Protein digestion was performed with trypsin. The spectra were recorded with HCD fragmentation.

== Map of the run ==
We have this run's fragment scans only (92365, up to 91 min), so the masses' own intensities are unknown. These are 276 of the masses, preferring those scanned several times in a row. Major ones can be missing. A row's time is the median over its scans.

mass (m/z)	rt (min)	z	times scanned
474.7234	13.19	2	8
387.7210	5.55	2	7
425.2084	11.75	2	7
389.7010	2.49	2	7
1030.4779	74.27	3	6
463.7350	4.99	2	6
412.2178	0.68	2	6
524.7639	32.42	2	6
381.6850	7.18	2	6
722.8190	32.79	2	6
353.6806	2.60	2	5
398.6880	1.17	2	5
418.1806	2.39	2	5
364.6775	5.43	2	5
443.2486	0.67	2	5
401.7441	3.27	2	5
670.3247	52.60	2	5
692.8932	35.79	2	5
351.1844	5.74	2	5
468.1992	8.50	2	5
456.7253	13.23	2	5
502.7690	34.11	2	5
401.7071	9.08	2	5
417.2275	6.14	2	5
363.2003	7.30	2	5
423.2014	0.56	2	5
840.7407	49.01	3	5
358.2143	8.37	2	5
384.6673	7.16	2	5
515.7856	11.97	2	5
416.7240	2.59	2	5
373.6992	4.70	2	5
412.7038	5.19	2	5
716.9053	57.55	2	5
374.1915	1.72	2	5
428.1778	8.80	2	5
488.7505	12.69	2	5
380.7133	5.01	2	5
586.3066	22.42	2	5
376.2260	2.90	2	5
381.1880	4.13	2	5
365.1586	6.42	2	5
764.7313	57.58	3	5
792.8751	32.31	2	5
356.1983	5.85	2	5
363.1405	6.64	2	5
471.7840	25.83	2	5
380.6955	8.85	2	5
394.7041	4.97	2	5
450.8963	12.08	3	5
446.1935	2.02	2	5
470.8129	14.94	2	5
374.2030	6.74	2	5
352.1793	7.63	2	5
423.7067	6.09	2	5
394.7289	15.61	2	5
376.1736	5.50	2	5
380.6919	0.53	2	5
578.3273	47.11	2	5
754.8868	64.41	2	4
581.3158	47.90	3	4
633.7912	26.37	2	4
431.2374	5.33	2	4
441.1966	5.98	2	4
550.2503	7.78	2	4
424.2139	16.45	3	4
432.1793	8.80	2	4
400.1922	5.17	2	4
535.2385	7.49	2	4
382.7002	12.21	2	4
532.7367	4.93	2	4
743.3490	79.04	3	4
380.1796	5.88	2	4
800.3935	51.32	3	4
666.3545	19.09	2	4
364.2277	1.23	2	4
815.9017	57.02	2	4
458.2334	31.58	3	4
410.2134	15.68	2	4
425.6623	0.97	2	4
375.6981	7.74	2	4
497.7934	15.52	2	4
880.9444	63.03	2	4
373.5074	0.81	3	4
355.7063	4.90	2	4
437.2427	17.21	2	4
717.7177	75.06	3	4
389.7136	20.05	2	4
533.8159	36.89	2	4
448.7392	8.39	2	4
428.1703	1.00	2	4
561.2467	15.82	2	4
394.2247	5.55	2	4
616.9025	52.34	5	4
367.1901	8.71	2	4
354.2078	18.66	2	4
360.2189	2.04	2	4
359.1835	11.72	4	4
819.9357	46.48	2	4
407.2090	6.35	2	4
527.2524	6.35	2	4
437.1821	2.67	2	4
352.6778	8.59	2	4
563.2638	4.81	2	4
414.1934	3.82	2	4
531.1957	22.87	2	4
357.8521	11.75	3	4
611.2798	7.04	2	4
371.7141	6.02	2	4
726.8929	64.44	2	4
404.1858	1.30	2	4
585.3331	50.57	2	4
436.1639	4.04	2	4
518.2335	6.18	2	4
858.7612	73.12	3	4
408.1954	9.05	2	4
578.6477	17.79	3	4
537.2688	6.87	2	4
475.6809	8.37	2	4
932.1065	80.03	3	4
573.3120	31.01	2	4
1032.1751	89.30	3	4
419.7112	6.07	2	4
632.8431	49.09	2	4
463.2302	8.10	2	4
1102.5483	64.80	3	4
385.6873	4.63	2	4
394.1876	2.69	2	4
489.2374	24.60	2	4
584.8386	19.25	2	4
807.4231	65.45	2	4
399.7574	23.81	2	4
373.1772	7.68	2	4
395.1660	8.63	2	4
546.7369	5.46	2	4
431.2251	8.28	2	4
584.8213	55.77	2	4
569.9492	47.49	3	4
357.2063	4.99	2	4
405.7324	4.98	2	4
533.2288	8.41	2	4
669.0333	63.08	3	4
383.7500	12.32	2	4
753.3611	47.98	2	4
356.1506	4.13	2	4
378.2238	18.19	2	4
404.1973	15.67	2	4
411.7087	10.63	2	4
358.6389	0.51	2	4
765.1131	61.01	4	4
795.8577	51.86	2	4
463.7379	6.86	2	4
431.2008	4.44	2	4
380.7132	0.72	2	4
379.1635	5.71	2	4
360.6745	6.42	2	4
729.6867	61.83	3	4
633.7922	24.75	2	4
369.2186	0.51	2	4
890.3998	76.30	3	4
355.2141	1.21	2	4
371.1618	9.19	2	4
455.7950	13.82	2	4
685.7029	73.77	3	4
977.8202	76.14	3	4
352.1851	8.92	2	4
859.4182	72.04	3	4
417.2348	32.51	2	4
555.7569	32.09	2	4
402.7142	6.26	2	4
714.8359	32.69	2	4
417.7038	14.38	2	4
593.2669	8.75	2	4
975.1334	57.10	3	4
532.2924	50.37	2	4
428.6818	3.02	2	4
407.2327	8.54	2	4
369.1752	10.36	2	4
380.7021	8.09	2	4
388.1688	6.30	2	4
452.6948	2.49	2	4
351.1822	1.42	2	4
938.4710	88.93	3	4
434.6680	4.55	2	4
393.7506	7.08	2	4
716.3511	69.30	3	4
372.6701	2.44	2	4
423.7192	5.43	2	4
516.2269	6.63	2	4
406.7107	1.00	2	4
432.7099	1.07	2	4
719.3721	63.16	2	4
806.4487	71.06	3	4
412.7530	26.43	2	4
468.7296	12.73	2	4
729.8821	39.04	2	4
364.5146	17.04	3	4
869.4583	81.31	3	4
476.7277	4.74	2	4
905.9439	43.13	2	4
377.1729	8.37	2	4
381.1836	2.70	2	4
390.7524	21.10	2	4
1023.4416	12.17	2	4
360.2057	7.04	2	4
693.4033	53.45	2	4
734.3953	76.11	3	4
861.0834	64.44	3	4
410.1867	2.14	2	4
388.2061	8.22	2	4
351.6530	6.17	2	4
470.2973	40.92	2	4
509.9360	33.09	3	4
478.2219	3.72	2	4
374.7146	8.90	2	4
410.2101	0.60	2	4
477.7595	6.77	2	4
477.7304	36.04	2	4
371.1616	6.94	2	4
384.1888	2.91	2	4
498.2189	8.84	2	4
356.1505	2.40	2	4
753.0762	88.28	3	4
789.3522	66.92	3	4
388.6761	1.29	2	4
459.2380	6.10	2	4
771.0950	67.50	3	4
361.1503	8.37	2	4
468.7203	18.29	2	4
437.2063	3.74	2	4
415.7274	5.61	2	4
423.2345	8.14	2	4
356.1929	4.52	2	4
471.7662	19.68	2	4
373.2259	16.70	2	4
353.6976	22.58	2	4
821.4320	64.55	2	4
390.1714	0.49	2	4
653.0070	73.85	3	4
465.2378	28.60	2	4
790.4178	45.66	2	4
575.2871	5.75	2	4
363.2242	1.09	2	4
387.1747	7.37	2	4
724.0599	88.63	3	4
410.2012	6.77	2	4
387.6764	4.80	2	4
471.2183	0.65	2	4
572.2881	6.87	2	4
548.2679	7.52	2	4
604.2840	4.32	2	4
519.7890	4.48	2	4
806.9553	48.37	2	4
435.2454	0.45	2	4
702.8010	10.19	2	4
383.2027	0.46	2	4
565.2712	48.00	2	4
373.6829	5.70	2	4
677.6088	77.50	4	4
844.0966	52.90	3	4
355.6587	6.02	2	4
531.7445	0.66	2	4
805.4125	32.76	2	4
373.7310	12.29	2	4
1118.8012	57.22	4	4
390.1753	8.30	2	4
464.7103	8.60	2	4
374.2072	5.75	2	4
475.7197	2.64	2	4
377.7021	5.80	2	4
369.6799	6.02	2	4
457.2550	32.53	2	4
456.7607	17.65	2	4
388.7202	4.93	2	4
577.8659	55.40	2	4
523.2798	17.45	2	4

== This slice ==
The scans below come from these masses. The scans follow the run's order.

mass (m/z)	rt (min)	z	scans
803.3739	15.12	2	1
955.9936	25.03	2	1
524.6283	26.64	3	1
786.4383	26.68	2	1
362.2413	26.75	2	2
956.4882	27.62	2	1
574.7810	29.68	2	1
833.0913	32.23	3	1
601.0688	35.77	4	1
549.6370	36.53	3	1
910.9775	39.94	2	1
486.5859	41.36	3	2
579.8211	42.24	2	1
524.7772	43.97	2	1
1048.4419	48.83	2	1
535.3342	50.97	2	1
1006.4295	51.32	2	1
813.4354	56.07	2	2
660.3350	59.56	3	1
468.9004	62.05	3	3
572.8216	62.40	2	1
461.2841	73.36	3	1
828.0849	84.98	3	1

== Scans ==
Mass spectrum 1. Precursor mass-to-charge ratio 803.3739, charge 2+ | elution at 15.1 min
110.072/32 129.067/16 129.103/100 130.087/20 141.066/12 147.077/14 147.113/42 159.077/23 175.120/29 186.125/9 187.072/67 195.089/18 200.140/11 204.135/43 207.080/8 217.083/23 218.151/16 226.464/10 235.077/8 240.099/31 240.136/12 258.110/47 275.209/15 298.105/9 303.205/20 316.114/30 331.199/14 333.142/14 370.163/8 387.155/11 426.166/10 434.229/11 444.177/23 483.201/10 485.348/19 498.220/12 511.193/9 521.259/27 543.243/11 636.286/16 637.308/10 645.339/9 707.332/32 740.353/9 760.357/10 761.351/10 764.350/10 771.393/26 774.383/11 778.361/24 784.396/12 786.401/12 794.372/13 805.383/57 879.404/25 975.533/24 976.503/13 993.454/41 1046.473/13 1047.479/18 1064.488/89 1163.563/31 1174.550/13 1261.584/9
Likeliest peptide: AGEEDEPTGFNKPSK
Certainty: 90%
Also possible: none found
Explained peaks: b2 129.067, y1-H2O 129.103, y1-NH3 130.087, y1 147.113, b3-H2O 240.099, b3 258.110, y3 331.199, b4 387.155, precursor-H2O²⁺ 794.372, y9 975.533
Probably co-isolated: GEEQVANTAADSSEAK [z=2] - b2 187.072, y2 218.151, b3 316.114, y4 434.229, b4 444.177, y5 521.259, b5 543.243, y6 636.286, y8 778.361, y10 993.454, y11 1064.488, y12 1163.563

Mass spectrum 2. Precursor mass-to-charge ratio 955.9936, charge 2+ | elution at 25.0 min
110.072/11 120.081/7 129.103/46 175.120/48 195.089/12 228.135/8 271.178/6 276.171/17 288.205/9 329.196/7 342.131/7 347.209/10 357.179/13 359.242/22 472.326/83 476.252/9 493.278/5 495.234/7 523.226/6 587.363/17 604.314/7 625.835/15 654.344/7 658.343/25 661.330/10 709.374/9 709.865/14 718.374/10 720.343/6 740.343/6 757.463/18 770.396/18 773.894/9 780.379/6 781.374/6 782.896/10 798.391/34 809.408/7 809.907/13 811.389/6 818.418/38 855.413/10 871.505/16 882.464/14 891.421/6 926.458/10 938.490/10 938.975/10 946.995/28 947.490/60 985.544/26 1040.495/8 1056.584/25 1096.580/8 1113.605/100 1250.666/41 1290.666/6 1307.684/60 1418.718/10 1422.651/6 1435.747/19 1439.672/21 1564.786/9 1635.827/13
Likeliest peptide: FKAEQGHGANNGIDIAIR
Certainty: 99%
Also possible: none found
Explained peaks: immonium H 110.072, immonium F 120.081, y1 175.120, internal-GH 195.089, y2-NH3 271.178, b2 276.171, y2 288.205, b3-H2O 329.196, b3 347.209, y3 359.242, y4 472.326, b4 476.252, y9²⁺ 493.278, b5 604.314, y12²⁺ 625.835, y13²⁺ 654.344, b6 661.330, y14-H2O²⁺ 709.374, y14-NH3²⁺ 709.865, y14²⁺ 718.374, b14²⁺ 720.343, y7 757.463, a7 770.396, y15-H2O²⁺ 773.894, b7-H2O 780.379, b7-NH3 781.374, y15²⁺ 782.896, b7 798.391, y16-H2O²⁺ 809.408, y16-NH3²⁺ 809.907, y16²⁺ 818.418, b8 855.413, y8 871.505, y17²⁺ 882.464, b9 926.458, precursor-H2O²⁺ 946.995, precursor-NH3²⁺ 947.490, y9 985.544, b10 1040.495, y10 1056.584, y11-NH3 1096.580, y11 1113.605, y12 1250.666, y13-NH3 1290.666, y13 1307.684, y14-NH3 1418.718, b14-NH3 1422.651, y14 1435.747, b14 1439.672, y15 1564.786, y16 1635.827

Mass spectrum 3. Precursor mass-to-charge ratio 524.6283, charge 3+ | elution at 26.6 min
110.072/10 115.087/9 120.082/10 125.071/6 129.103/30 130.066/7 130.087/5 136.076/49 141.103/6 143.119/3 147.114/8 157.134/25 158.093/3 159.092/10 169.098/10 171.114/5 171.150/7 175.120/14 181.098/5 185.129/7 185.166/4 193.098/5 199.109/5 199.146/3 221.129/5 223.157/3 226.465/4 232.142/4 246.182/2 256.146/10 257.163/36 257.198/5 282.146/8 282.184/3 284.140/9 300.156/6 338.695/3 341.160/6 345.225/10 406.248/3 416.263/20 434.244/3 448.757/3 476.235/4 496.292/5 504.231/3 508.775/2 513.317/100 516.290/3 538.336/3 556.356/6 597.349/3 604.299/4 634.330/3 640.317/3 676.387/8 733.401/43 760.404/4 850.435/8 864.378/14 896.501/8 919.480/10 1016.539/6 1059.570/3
Likeliest peptide: KKPTTPWGYPALGR
Certainty: 99%
Also possible: none found
Explained peaks: b2²⁺ 129.103, immonium Y 136.076, internal-PA-CO 141.103, internal-LG-CO 143.119, internal-AL-CO 157.134, y1-NH3 158.093, immonium W 159.092, internal-PA 169.098, internal-LG 171.114, y1 175.120, internal-PT-H2O 181.098, internal-AL 185.129, internal-PT 199.109, y2 232.142, internal-PW-CO 256.146, y5²⁺ 257.163, b2 257.198, internal-PTT-H2O 282.146, internal-PAL 282.184, internal-PW 284.140, internal-PTT 300.156, y6²⁺ 338.695, internal-PWG 341.160, y3 345.225, y4 416.263, b8²⁺ 448.757, y5-NH3 496.292, y9²⁺ 508.775, y5 513.317, b5-H2O 538.336, b5 556.356, internal-PTTPWG 640.317, y6 676.387, y7 733.401, b8 896.501, y8 919.480, y9 1016.539, b9 1059.570

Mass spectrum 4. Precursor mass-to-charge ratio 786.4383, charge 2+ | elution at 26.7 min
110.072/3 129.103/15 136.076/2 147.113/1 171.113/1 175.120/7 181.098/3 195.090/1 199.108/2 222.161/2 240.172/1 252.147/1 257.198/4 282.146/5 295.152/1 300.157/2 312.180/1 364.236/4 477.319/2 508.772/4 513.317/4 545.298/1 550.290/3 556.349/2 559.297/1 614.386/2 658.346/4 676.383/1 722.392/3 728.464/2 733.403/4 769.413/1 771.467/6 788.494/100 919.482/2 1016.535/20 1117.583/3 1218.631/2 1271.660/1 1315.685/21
Same neutral mass as scan 3, at another charge and at about the same time. The peaks in common include that scan's b5, y1, y5, y6, y7, y8, y9 and y9²⁺.
Likeliest peptide: KKPTTPWGYPALGR
Certainty: 99%
Also possible: none found
Explained peaks: immonium Y 136.076, y1 175.120, b2-NH3 240.172, b2 257.198, internal-PTT-H2O 282.146, internal-PTT 300.157, y9²⁺ 508.772, y5 513.317, y10-H2O²⁺ 550.290, b5 556.349, y10²⁺ 559.297, y12²⁺ 658.346, y6 676.383, y13²⁺ 722.392, y7 733.403, y8 919.482, y9 1016.535, y10 1117.583, y11 1218.631, y12 1315.685

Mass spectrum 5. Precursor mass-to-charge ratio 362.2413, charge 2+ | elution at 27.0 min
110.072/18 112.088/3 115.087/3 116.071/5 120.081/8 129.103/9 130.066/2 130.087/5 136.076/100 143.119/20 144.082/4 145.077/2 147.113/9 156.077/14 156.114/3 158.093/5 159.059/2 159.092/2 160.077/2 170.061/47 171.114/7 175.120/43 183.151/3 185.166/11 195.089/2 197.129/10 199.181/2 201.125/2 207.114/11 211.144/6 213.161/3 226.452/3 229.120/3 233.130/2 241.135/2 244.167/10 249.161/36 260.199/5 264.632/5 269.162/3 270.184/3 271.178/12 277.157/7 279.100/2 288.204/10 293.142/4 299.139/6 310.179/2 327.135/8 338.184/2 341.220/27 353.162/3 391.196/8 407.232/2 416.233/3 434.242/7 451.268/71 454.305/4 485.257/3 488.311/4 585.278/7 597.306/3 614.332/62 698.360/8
Likeliest peptide: GLVLPPK
Certainty: 90%
Also possible: none found
Explained peaks: y1-H2O 129.103, y1-NH3 130.087, a2 143.119, y1 147.113, b2 171.114, y2 244.167, b3 270.184, y3 341.220, y4 454.305

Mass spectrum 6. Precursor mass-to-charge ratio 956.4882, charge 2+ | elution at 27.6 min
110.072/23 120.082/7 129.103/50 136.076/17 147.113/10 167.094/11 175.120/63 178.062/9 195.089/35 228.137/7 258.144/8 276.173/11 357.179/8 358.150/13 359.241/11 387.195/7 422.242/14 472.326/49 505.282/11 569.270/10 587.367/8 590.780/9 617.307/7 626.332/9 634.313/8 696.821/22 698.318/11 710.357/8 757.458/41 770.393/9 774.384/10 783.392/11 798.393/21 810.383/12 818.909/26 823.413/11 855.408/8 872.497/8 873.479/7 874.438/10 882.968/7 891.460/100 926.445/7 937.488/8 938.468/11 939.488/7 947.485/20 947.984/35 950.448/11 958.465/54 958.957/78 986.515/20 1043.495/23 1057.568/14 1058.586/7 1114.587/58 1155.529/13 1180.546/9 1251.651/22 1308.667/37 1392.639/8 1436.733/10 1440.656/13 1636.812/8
Relative to scan 2, this peptide measures about 0.99 Da heavier. Shared peaks include scan 2's b2, b7, b8, b9, y1, y3, y4 and y7. Shifted by that mass: scan 2's b14 to 1440.656, y8 to 872.497, y10 to 1057.568, y11 to 1114.587, y12 to 1251.651.
Likeliest peptide: FKAEQGHGANN[Deamidated]GIDIAIR
Certainty: 99%
Also possible: none found
Explained peaks: immonium H 110.072, immonium F 120.082, internal-GH-CO 167.094, y1 175.120, internal-GH 195.089, b2 276.173, y3 359.241, y4 472.326, y12²⁺ 626.332, y14-NH3²⁺ 710.357, y7 757.458, a7 770.393, y15-H2O²⁺ 774.384, y15²⁺ 783.392, b7 798.393, y16²⁺ 818.909, b8 855.408, y8 872.497, y17-NH3²⁺ 874.438, y17²⁺ 882.968, b9 926.445, precursor-H2O²⁺ 947.485, precursor-NH3²⁺ 947.984, y10 1057.568, y11 1114.587, b11 1155.529, y12 1251.651, y13 1308.667, y14 1436.733, b14 1440.656, y16 1636.812

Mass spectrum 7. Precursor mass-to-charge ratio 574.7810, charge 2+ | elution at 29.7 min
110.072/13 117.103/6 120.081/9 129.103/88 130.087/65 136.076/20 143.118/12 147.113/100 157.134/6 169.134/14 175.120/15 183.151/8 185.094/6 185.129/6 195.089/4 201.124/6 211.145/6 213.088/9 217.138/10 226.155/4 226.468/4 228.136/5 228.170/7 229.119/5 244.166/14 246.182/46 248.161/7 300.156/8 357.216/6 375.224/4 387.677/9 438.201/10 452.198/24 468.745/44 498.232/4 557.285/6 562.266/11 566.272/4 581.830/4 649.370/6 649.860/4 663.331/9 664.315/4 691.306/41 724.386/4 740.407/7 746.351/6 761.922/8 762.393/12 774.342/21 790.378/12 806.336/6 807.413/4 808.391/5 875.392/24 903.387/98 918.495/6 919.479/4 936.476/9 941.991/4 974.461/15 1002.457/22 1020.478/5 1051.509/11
Likeliest peptide: PDERFEEVK
Certainty: 99%
Also possible: none found
Explained peaks: immonium F 120.081, y1-H2O 129.103, y1-NH3 130.087, y1 147.113, a2 185.094, internal-EV-CO 201.124, b2 213.088, y2-H2O 228.170, internal-EV 229.119, y2 246.182, y3-H2O 357.216, y3 375.224, b6²⁺ 387.677, b7²⁺ 452.198, y7²⁺ 468.745, b4 498.232, internal-ERFE 562.266, precursor-NH3²⁺ 566.272, a6 746.351, b6 774.342, a7 875.392, b7 903.387, y7 936.476, a8 974.461, b8 1002.457, y8 1051.509

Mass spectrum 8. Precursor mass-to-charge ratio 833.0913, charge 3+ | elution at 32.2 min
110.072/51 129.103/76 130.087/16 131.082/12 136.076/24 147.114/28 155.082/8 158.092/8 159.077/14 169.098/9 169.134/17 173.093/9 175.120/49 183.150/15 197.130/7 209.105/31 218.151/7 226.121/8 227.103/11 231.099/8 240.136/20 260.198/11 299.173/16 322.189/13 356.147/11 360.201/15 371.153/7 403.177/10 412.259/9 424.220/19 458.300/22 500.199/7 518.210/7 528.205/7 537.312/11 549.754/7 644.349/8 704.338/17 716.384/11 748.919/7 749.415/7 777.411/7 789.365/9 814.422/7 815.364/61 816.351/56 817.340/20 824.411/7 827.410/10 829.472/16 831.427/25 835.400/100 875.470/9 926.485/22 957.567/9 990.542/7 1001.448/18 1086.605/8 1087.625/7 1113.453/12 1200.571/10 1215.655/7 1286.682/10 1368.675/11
Likeliest peptide: SATEEKPEEPIAEEKLEEPTLK
Certainty: 99%
Also possible: none found
Explained peaks: y1-H2O 129.103, y1-NH3 130.087, a2 131.082, y1 147.114, b2 159.077, y2 260.198, internal-PEE 356.147, y4 458.300, b5-H2O 500.199, b5 518.210, b10²⁺ 549.754, y6 716.384, y13²⁺ 748.919, y13²⁺+i 749.415, y7 829.472, y16²⁺ 926.485, y8 957.567, y17²⁺ 990.542, b9 1001.448, y9 1086.605, y10 1215.655, y11 1286.682

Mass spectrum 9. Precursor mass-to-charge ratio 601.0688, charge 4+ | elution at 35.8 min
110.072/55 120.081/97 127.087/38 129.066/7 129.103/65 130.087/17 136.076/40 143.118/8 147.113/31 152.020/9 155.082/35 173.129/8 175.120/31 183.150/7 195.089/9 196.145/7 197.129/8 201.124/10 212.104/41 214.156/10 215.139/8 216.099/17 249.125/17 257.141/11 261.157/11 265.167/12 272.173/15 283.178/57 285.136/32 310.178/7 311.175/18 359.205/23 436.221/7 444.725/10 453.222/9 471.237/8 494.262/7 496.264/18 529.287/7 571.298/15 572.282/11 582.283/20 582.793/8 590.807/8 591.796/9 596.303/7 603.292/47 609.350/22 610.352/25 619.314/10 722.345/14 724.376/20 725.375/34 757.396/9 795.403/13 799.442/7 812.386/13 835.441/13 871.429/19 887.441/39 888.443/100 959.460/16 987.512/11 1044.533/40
Likeliest peptide: KYEPTIGVEVRPLDFQTSHGK
Certainty: 90%
Also possible: none found
Explained peaks: immonium H 110.072, immonium F 120.081, y1-H2O 129.103, y1-NH3 130.087, immonium Y 136.076, y1 147.113, b5 619.314, y13²⁺ 757.396, b14²⁺ 799.442, y15²⁺ 835.441, b17²⁺ 987.512

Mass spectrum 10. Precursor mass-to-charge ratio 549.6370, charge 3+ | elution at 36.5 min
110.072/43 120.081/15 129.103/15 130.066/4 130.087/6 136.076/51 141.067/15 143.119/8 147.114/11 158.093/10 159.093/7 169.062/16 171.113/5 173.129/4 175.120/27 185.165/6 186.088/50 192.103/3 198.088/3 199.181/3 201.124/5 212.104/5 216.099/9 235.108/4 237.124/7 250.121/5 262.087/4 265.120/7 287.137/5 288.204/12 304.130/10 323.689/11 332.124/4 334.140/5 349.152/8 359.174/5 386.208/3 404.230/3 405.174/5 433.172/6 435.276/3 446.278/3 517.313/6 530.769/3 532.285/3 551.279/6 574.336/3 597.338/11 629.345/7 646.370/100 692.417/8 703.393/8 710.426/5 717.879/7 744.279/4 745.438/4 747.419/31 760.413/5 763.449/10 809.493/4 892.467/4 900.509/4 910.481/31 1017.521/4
Likeliest peptide: RIVGYGNAADLALTGR
Certainty: 45%
Also possible: none found
Explained peaks: immonium Y 136.076, y1-NH3 158.093, y1 175.120, b6²⁺ 323.689, y4 446.278, y5 517.313, b6-NH3 629.345, b6 646.370, b7 760.413, b10 1017.521

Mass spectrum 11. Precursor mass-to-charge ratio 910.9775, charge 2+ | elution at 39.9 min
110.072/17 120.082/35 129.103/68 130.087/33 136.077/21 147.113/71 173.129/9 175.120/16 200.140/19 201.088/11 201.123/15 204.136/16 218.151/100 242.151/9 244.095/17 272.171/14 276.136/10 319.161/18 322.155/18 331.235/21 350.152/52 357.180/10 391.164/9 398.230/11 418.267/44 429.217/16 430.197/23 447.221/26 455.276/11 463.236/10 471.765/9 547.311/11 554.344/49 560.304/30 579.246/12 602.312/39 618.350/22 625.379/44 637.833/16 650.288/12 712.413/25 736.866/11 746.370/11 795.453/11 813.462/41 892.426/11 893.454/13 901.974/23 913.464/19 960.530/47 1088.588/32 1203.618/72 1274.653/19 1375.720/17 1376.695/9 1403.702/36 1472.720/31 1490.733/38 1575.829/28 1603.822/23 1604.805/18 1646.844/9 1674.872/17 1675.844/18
Likeliest peptide: RLNAVASTFQDAESIAK
Certainty: 99%
Also possible: none found
Explained peaks: immonium F 120.082, y1-H2O 129.103, y1-NH3 130.087, y1 147.113, y2-H2O 200.140, internal-AE 201.088, y2-NH3 201.123, y2 218.151, internal-AVA 242.151, internal-QD 244.095, internal-FQ 276.136, y3 331.235, internal-FQD 391.164, b8-H2O²⁺ 398.230, y4 418.267, b4 455.276, b9-H2O²⁺ 471.765, y5 547.311, b5 554.344, b11²⁺ 602.312, y6 618.350, b6 625.379, b12²⁺ 637.833, b7 712.413, b14-H2O²⁺ 736.866, b8-H2O 795.453, b8 813.462, precursor-H2O²⁺ 901.974, b9 960.530, b10 1088.588, b11 1203.618, b12 1274.653, b13 1403.702, b14-H2O 1472.720, b14 1490.733, a15 1575.829, b15 1603.822, y16-H2O 1646.844

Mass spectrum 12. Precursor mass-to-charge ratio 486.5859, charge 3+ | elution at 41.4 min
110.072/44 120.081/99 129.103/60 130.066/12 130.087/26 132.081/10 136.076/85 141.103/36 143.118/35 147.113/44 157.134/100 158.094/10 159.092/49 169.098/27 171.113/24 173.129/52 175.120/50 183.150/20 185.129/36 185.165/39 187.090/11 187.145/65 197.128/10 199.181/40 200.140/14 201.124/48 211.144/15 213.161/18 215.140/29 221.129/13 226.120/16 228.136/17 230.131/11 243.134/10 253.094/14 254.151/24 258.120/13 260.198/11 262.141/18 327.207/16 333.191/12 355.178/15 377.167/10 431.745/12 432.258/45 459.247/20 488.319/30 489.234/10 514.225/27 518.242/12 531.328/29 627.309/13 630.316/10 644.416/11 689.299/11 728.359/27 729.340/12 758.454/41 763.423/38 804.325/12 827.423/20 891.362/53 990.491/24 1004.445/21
Likeliest peptide: IPAWYVTLHDDK
Certainty: 99%
Also possible: none found
Explained peaks: immonium H 110.072, y1-H2O 129.103, y1-NH3 130.087, immonium Y 136.076, y1 147.113, immonium W 159.092, a2 183.150, b2 211.144, y2 262.141, internal-PAW 355.178, y3 377.167, y4 514.225, internal-PAWY 518.242, y5 627.309, y6 728.359, y7 827.423, y8 990.491

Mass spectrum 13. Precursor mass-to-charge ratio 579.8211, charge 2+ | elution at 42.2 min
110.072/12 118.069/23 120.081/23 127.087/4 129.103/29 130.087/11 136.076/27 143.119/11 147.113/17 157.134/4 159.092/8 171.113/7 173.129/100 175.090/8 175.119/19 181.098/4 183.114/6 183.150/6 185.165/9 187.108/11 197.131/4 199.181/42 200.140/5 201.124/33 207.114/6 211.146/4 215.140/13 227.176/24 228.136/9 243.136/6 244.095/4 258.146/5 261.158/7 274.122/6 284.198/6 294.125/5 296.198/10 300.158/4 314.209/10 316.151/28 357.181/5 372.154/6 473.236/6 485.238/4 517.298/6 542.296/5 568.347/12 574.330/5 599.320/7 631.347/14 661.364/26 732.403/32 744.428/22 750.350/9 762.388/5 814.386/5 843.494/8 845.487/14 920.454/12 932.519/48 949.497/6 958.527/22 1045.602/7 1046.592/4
Likeliest peptide: SLDVLNEQLK
Certainty: 99%
Also possible: none found
Explained peaks: y1-H2O 129.103, y1-NH3 130.087, y1 147.113, a2 173.129, b2-H2O 183.114, b2 201.124, b3 316.151, internal-NEQ 372.154, internal-LNEQ 485.238, y4 517.298, y5 631.347, y6 744.428, y7 843.494, y8 958.527

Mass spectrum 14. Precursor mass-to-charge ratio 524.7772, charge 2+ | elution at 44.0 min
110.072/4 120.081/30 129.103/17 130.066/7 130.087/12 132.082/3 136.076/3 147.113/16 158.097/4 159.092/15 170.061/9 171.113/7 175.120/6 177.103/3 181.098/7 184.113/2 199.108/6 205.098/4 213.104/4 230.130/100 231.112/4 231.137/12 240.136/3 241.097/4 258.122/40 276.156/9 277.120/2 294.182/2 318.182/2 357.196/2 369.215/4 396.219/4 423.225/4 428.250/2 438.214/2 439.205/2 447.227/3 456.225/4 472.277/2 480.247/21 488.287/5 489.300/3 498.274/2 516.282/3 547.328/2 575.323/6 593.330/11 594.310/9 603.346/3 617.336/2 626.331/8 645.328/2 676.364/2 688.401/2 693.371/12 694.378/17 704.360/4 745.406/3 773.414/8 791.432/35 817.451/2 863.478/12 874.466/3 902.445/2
Likeliest peptide: no confident match

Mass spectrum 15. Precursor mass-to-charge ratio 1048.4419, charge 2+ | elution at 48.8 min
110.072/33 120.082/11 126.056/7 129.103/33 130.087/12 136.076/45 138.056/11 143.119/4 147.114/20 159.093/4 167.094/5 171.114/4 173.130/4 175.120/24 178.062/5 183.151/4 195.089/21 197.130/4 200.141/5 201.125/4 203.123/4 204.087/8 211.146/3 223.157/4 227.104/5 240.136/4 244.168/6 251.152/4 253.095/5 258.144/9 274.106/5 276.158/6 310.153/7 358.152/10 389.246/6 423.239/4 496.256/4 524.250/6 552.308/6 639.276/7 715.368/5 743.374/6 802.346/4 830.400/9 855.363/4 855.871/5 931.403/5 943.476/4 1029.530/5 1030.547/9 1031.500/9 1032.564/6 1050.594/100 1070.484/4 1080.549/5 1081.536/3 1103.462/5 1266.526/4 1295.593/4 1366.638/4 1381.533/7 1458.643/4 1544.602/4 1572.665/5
Likeliest peptide: DGTLHDYEGDYDYYLEK
Certainty: 99%
Also possible: none found
Explained peaks: immonium H 110.072, y1-H2O 129.103, y1-NH3 130.087, immonium Y 136.076, y1 147.114, y2-H2O 258.144, b3 274.106, y2 276.158, y3 389.246, a5 496.256, b5 524.250, y4 552.308, b6 639.276, y5 715.368, b7 802.346, y6 830.400, y13²⁺ 855.363, y13²⁺+i 855.871, b8 931.403, b11 1266.526, b12 1381.533, b13 1544.602, y12 1572.665

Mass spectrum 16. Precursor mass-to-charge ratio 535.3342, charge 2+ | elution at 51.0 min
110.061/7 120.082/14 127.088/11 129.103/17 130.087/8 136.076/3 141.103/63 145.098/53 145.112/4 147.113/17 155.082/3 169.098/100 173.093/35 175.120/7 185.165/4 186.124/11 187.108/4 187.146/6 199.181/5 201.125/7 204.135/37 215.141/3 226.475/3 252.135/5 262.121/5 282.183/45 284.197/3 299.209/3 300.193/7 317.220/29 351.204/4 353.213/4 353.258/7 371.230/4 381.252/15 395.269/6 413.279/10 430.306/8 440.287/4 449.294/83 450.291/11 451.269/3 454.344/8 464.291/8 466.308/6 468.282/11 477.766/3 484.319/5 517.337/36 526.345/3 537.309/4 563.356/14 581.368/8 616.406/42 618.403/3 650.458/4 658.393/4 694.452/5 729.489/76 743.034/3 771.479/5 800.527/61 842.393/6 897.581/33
Likeliest peptide: ATPALVSILGK
Certainty: 99%
Also possible: none found
Explained peaks: y1-H2O 129.103, y1-NH3 130.087, internal-PA-CO 141.103, a2 145.098, y1 147.113, b2-H2O 155.082, internal-PA 169.098, b2 173.093, y2-H2O 186.124, y2-NH3 187.108, internal-SI 201.125, y2 204.135, b3-H2O 252.135, internal-PAL 282.183, internal-ALV 284.197, y3-H2O 299.209, y3-NH3 300.193, y3 317.220, internal-ALVS 371.230, internal-PALV 381.252, y4-NH3 413.279, y4 430.306, y9-H2O²⁺ 440.287, y9²⁺ 449.294, internal-PALVS 468.282, y5 517.337, internal-PALVSI 581.368, y6 616.406, y7 729.489, y8 800.527, y9 897.581

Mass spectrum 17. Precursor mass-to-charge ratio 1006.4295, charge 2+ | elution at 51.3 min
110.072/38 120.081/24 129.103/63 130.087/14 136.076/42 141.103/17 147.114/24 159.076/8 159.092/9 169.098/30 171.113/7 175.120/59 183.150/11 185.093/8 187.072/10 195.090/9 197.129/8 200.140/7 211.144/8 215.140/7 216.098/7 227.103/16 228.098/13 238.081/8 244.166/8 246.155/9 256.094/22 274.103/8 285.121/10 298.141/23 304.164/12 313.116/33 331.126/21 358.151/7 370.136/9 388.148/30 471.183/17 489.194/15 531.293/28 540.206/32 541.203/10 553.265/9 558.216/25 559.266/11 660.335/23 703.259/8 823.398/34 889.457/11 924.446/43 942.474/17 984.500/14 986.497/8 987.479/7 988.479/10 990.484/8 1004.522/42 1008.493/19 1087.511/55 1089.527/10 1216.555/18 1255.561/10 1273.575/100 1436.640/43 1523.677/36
Likeliest peptide: [Acetyl]-GSSGGTSYGEYTYENLER
Certainty: 99%
Also possible: none found
Explained peaks: immonium Y 136.076, a2 159.076, y1 175.120, b2 187.072, internal-GGT 216.098, b3-H2O 256.094, b3 274.103, y2 304.164, b4-H2O 313.116, b4 331.126, b5-H2O 370.136, b5 388.148, b6-H2O 471.183, b6 489.194, y4 531.293, b7-H2O 558.216, y5 660.335, y6 823.398, y7 924.446, y8 1087.511, y9 1216.555, y10-H2O 1255.561, y10 1273.575, y11 1436.640, y12 1523.677

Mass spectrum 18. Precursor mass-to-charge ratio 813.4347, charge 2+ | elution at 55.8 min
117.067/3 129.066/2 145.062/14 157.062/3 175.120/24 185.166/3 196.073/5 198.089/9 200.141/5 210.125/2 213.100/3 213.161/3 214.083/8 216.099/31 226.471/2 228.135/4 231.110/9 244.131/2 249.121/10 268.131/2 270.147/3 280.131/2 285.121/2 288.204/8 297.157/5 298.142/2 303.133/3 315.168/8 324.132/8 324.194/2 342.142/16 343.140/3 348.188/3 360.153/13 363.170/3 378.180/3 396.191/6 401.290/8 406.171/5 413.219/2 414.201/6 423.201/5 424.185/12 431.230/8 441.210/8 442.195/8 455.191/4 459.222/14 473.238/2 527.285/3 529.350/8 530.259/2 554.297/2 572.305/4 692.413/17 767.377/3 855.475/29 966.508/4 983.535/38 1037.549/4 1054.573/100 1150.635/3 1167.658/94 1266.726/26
Likeliest peptide: GSSQVIAQYYQLIR
Certainty: 99%
Also possible: none found
Explained peaks: a2 117.067, b2 145.062, y1 175.120, internal-VI-CO 185.166, internal-SQ-H2O 198.089, internal-QV-CO 200.141, internal-VI 213.161, b3-H2O 214.083, internal-SQ 216.099, internal-QV 228.135, internal-SSQ-H2O 285.121, y2 288.204, internal-SQV-H2O 297.157, internal-SSQ 303.133, internal-SQV 315.168, b4-H2O 342.142, b4 360.153, internal-AQY 363.170, y3 401.290, a5 431.230, b5-H2O 441.210, b5-NH3 442.195, b5 459.222, y4 529.350, b6-H2O 554.297, b6 572.305, y5 692.413, y6 855.475, y7-NH3 966.508, y7 983.535, y8-NH3 1037.549, y8 1054.573, y9-NH3 1150.635, y9 1167.658, y10 1266.726

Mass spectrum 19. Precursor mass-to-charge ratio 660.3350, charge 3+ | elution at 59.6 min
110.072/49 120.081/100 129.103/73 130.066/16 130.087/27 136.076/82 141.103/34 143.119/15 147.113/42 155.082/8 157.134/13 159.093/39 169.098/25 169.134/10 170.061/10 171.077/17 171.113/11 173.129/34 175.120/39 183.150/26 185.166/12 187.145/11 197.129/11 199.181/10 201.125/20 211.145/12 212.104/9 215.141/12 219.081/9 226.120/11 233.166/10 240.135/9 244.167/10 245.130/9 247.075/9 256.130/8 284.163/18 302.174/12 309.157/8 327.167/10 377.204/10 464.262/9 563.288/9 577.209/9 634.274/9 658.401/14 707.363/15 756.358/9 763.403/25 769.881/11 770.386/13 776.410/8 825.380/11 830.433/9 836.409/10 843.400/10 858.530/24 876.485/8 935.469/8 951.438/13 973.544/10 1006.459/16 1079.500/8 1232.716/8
Likeliest peptide: STIIVPAGSAQDEGWAAFR isolated at M+3
Certainty: 90%
Also possible: none found
Explained peaks: immonium F 120.081, immonium W 159.093, b2-H2O 171.077, y1 175.120, internal-PAG 226.120, b3-H2O 284.163, b3 302.174, y4 464.262, y6 707.363, y7 836.409, y8 951.438, y9 1079.500

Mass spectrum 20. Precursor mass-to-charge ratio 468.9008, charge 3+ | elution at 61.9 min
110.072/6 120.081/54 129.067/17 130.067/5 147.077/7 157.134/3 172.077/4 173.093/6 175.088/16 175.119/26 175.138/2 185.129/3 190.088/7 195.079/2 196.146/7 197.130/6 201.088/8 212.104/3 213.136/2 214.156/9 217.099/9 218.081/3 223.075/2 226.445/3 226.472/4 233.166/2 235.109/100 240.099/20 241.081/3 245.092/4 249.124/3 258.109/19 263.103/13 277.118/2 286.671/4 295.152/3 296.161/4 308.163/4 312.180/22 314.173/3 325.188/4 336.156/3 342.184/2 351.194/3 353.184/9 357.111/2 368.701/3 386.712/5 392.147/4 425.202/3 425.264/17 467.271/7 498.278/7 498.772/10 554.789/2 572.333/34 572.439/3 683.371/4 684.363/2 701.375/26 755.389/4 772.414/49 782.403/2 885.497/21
Likeliest peptide: DFEQIAEFLHR
Certainty: 99%
Also possible: none found
Explained peaks: immonium H 110.072, immonium F 120.081, internal-IA-CO 157.134, internal-AE-CO 173.093, y1 175.119, internal-IA 185.129, internal-AE 201.088, y3²⁺ 213.136, a2 235.109, internal-EQ-H2O 240.099, b2-H2O 245.092, internal-FE-CO 249.124, internal-EQ 258.109, b2 263.103, internal-FE 277.118, y4²⁺ 286.671, y2-NH3 295.152, internal-IAE-H2O 296.161, y2 312.180, internal-IAE 314.173, y5-H2O²⁺ 342.184, y5²⁺ 351.194, y6²⁺ 386.712, b3 392.147, y3 425.264, y8-H2O²⁺ 498.278, y8-NH3²⁺ 498.772, y4 572.333, y5-H2O 683.371, y5 701.375, y6-NH3 755.389, y6 772.414, y7 885.497

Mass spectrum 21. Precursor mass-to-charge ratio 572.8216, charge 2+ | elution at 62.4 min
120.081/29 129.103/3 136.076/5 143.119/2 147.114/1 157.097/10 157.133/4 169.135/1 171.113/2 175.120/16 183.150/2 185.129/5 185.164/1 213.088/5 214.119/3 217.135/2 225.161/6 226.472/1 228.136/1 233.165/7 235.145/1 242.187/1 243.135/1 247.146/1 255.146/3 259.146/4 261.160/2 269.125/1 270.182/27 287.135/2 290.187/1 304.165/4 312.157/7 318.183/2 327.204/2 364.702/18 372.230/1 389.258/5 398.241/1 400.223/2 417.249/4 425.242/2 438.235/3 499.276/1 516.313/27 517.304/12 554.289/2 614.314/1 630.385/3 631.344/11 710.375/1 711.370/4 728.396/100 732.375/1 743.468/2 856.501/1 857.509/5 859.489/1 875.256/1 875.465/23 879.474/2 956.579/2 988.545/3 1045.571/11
Likeliest peptide: VGLFPDVLER
Certainty: 99%
Also possible: none found
Explained peaks: immonium F 120.081, a2 129.103, internal-GL-CO 143.119, b2 157.097, internal-GL 171.113, y1 175.120, internal-PD 213.088, internal-LF-CO 233.165, a3 242.187, internal-LE 243.135, internal-LF 261.160, b3 270.182, y2-NH3 287.135, y2 304.165, internal-PDV 312.157, internal-GLF 318.183, y6²⁺ 364.702, a4 389.258, y3-NH3 400.223, b4 417.249, internal-PDVL 425.242, y7²⁺ 438.235, y4 516.313, y5-NH3 614.314, y5 631.344, y6-NH3 711.370, b7 728.396, y7 875.465, y8 988.545, y9 1045.571

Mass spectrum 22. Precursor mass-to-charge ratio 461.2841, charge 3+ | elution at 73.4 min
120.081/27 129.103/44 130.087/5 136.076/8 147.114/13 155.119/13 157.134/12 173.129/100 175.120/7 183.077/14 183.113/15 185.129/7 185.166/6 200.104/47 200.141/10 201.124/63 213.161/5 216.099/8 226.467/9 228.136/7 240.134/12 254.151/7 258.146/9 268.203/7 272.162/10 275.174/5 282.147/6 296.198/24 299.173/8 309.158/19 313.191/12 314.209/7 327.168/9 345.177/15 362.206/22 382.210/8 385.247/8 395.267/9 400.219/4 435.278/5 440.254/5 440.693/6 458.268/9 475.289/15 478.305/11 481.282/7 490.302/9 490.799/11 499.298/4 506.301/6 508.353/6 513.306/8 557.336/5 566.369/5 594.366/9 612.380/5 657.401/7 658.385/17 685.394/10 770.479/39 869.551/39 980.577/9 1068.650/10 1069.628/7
Likeliest peptide: LSIAQVLT[Dehydrated]VISQK
Certainty: 85%
Also possible: none found
Explained peaks: y1-H2O 129.103, y1-NH3 130.087, y1 147.114, internal-IA-CO 157.134, a2 173.129, b2-H2O 183.113, internal-IA 185.129, internal-VL-CO 185.166, internal-AQ 200.104, internal-QV-CO 200.141, b2 201.124, internal-VL 213.161, internal-SQ 216.099, internal-QV 228.136, internal-SIA-H2O 254.151, y2-NH3 258.146, internal-SIA 272.162, y2 275.174, b3-H2O 296.198, internal-AQV 299.173, internal-IAQ 313.191, b3 314.209, y3-NH3 345.177, y3 362.206, b4 385.247, internal-VLT[Dehydrated]V 395.267, internal-SIAQ 400.219, y8²⁺ 435.278, y4-NH3 458.268, y4 475.289, y9-H2O²⁺ 490.302, y9-NH3²⁺ 490.799, b5 513.306, y5-NH3 557.336, b6-H2O 594.366, b6 612.380, y6 657.401, y7 770.479, y8 869.551, y9-NH3 980.577, y10 1068.650

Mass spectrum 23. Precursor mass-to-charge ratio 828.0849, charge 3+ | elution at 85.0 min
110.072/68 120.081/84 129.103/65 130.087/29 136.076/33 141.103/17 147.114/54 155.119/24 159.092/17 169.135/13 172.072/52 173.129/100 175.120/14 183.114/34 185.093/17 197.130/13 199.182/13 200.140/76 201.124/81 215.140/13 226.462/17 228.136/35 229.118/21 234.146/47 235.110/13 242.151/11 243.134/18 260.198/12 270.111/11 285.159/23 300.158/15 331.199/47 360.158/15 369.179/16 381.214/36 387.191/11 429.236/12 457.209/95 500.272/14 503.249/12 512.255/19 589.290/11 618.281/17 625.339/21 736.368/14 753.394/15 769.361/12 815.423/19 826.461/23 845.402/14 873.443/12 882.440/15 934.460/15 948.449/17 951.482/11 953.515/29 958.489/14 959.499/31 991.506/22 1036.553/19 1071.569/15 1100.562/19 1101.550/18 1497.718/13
Likeliest peptide: TVLDAPPFDPSQIM[Oxidation]SLQLMFSK isolated at M+1
Certainty: 98%
Also possible: none found
Explained peaks: immonium F 120.081, y1-H2O 129.103, y1-NH3 130.087, y1 147.114, a2 173.129, b2-H2O 183.114, b2 201.124, y2 234.146, internal-LDA 300.158, internal-PFD 360.158, y3 381.214, b4 429.236, internal-PPFD 457.209, b5 500.272, y4 512.255, y5 625.339, y6-NH3 736.368, y6 753.394, y16-NH3²⁺ 934.460, y8 953.515, y9-CH4SO 1036.553

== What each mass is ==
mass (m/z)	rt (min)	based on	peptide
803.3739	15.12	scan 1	AGEEDEPTGFNKPSK
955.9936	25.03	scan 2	FKAEQGHGANNGIDIAIR
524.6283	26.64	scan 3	KKPTTPWGYPALGR
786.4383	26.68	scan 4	KKPTTPWGYPALGR
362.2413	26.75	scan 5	GLVLPPK
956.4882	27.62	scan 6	FKAEQGHGANN[Deamidated]GIDIAIR
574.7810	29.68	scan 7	PDERFEEVK
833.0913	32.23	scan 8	SATEEKPEEPIAEEKLEEPTLK
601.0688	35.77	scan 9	KYEPTIGVEVRPLDFQTSHGK
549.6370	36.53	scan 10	RIVGYGNAADLALTGR (only a guess)
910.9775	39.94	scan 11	RLNAVASTFQDAESIAK
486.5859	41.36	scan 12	IPAWYVTLHDDK
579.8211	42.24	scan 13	SLDVLNEQLK
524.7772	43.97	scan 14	not assigned
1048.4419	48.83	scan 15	DGTLHDYEGDYDYYLEK
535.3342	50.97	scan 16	ATPALVSILGK
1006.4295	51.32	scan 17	[Acetyl]-GSSGGTSYGEYTYENLER
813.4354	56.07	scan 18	GSSQVIAQYYQLIR
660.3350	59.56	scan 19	STIIVPAGSAQDEGWAAFR isolated at M+3
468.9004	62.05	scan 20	DFEQIAEFLHR
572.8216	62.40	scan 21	VGLFPDVLER
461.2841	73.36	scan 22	LSIAQVLT[Dehydrated]VISQK
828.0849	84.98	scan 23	TVLDAPPFDPSQIM[Oxidation]SLQLMFSK isolated at M+1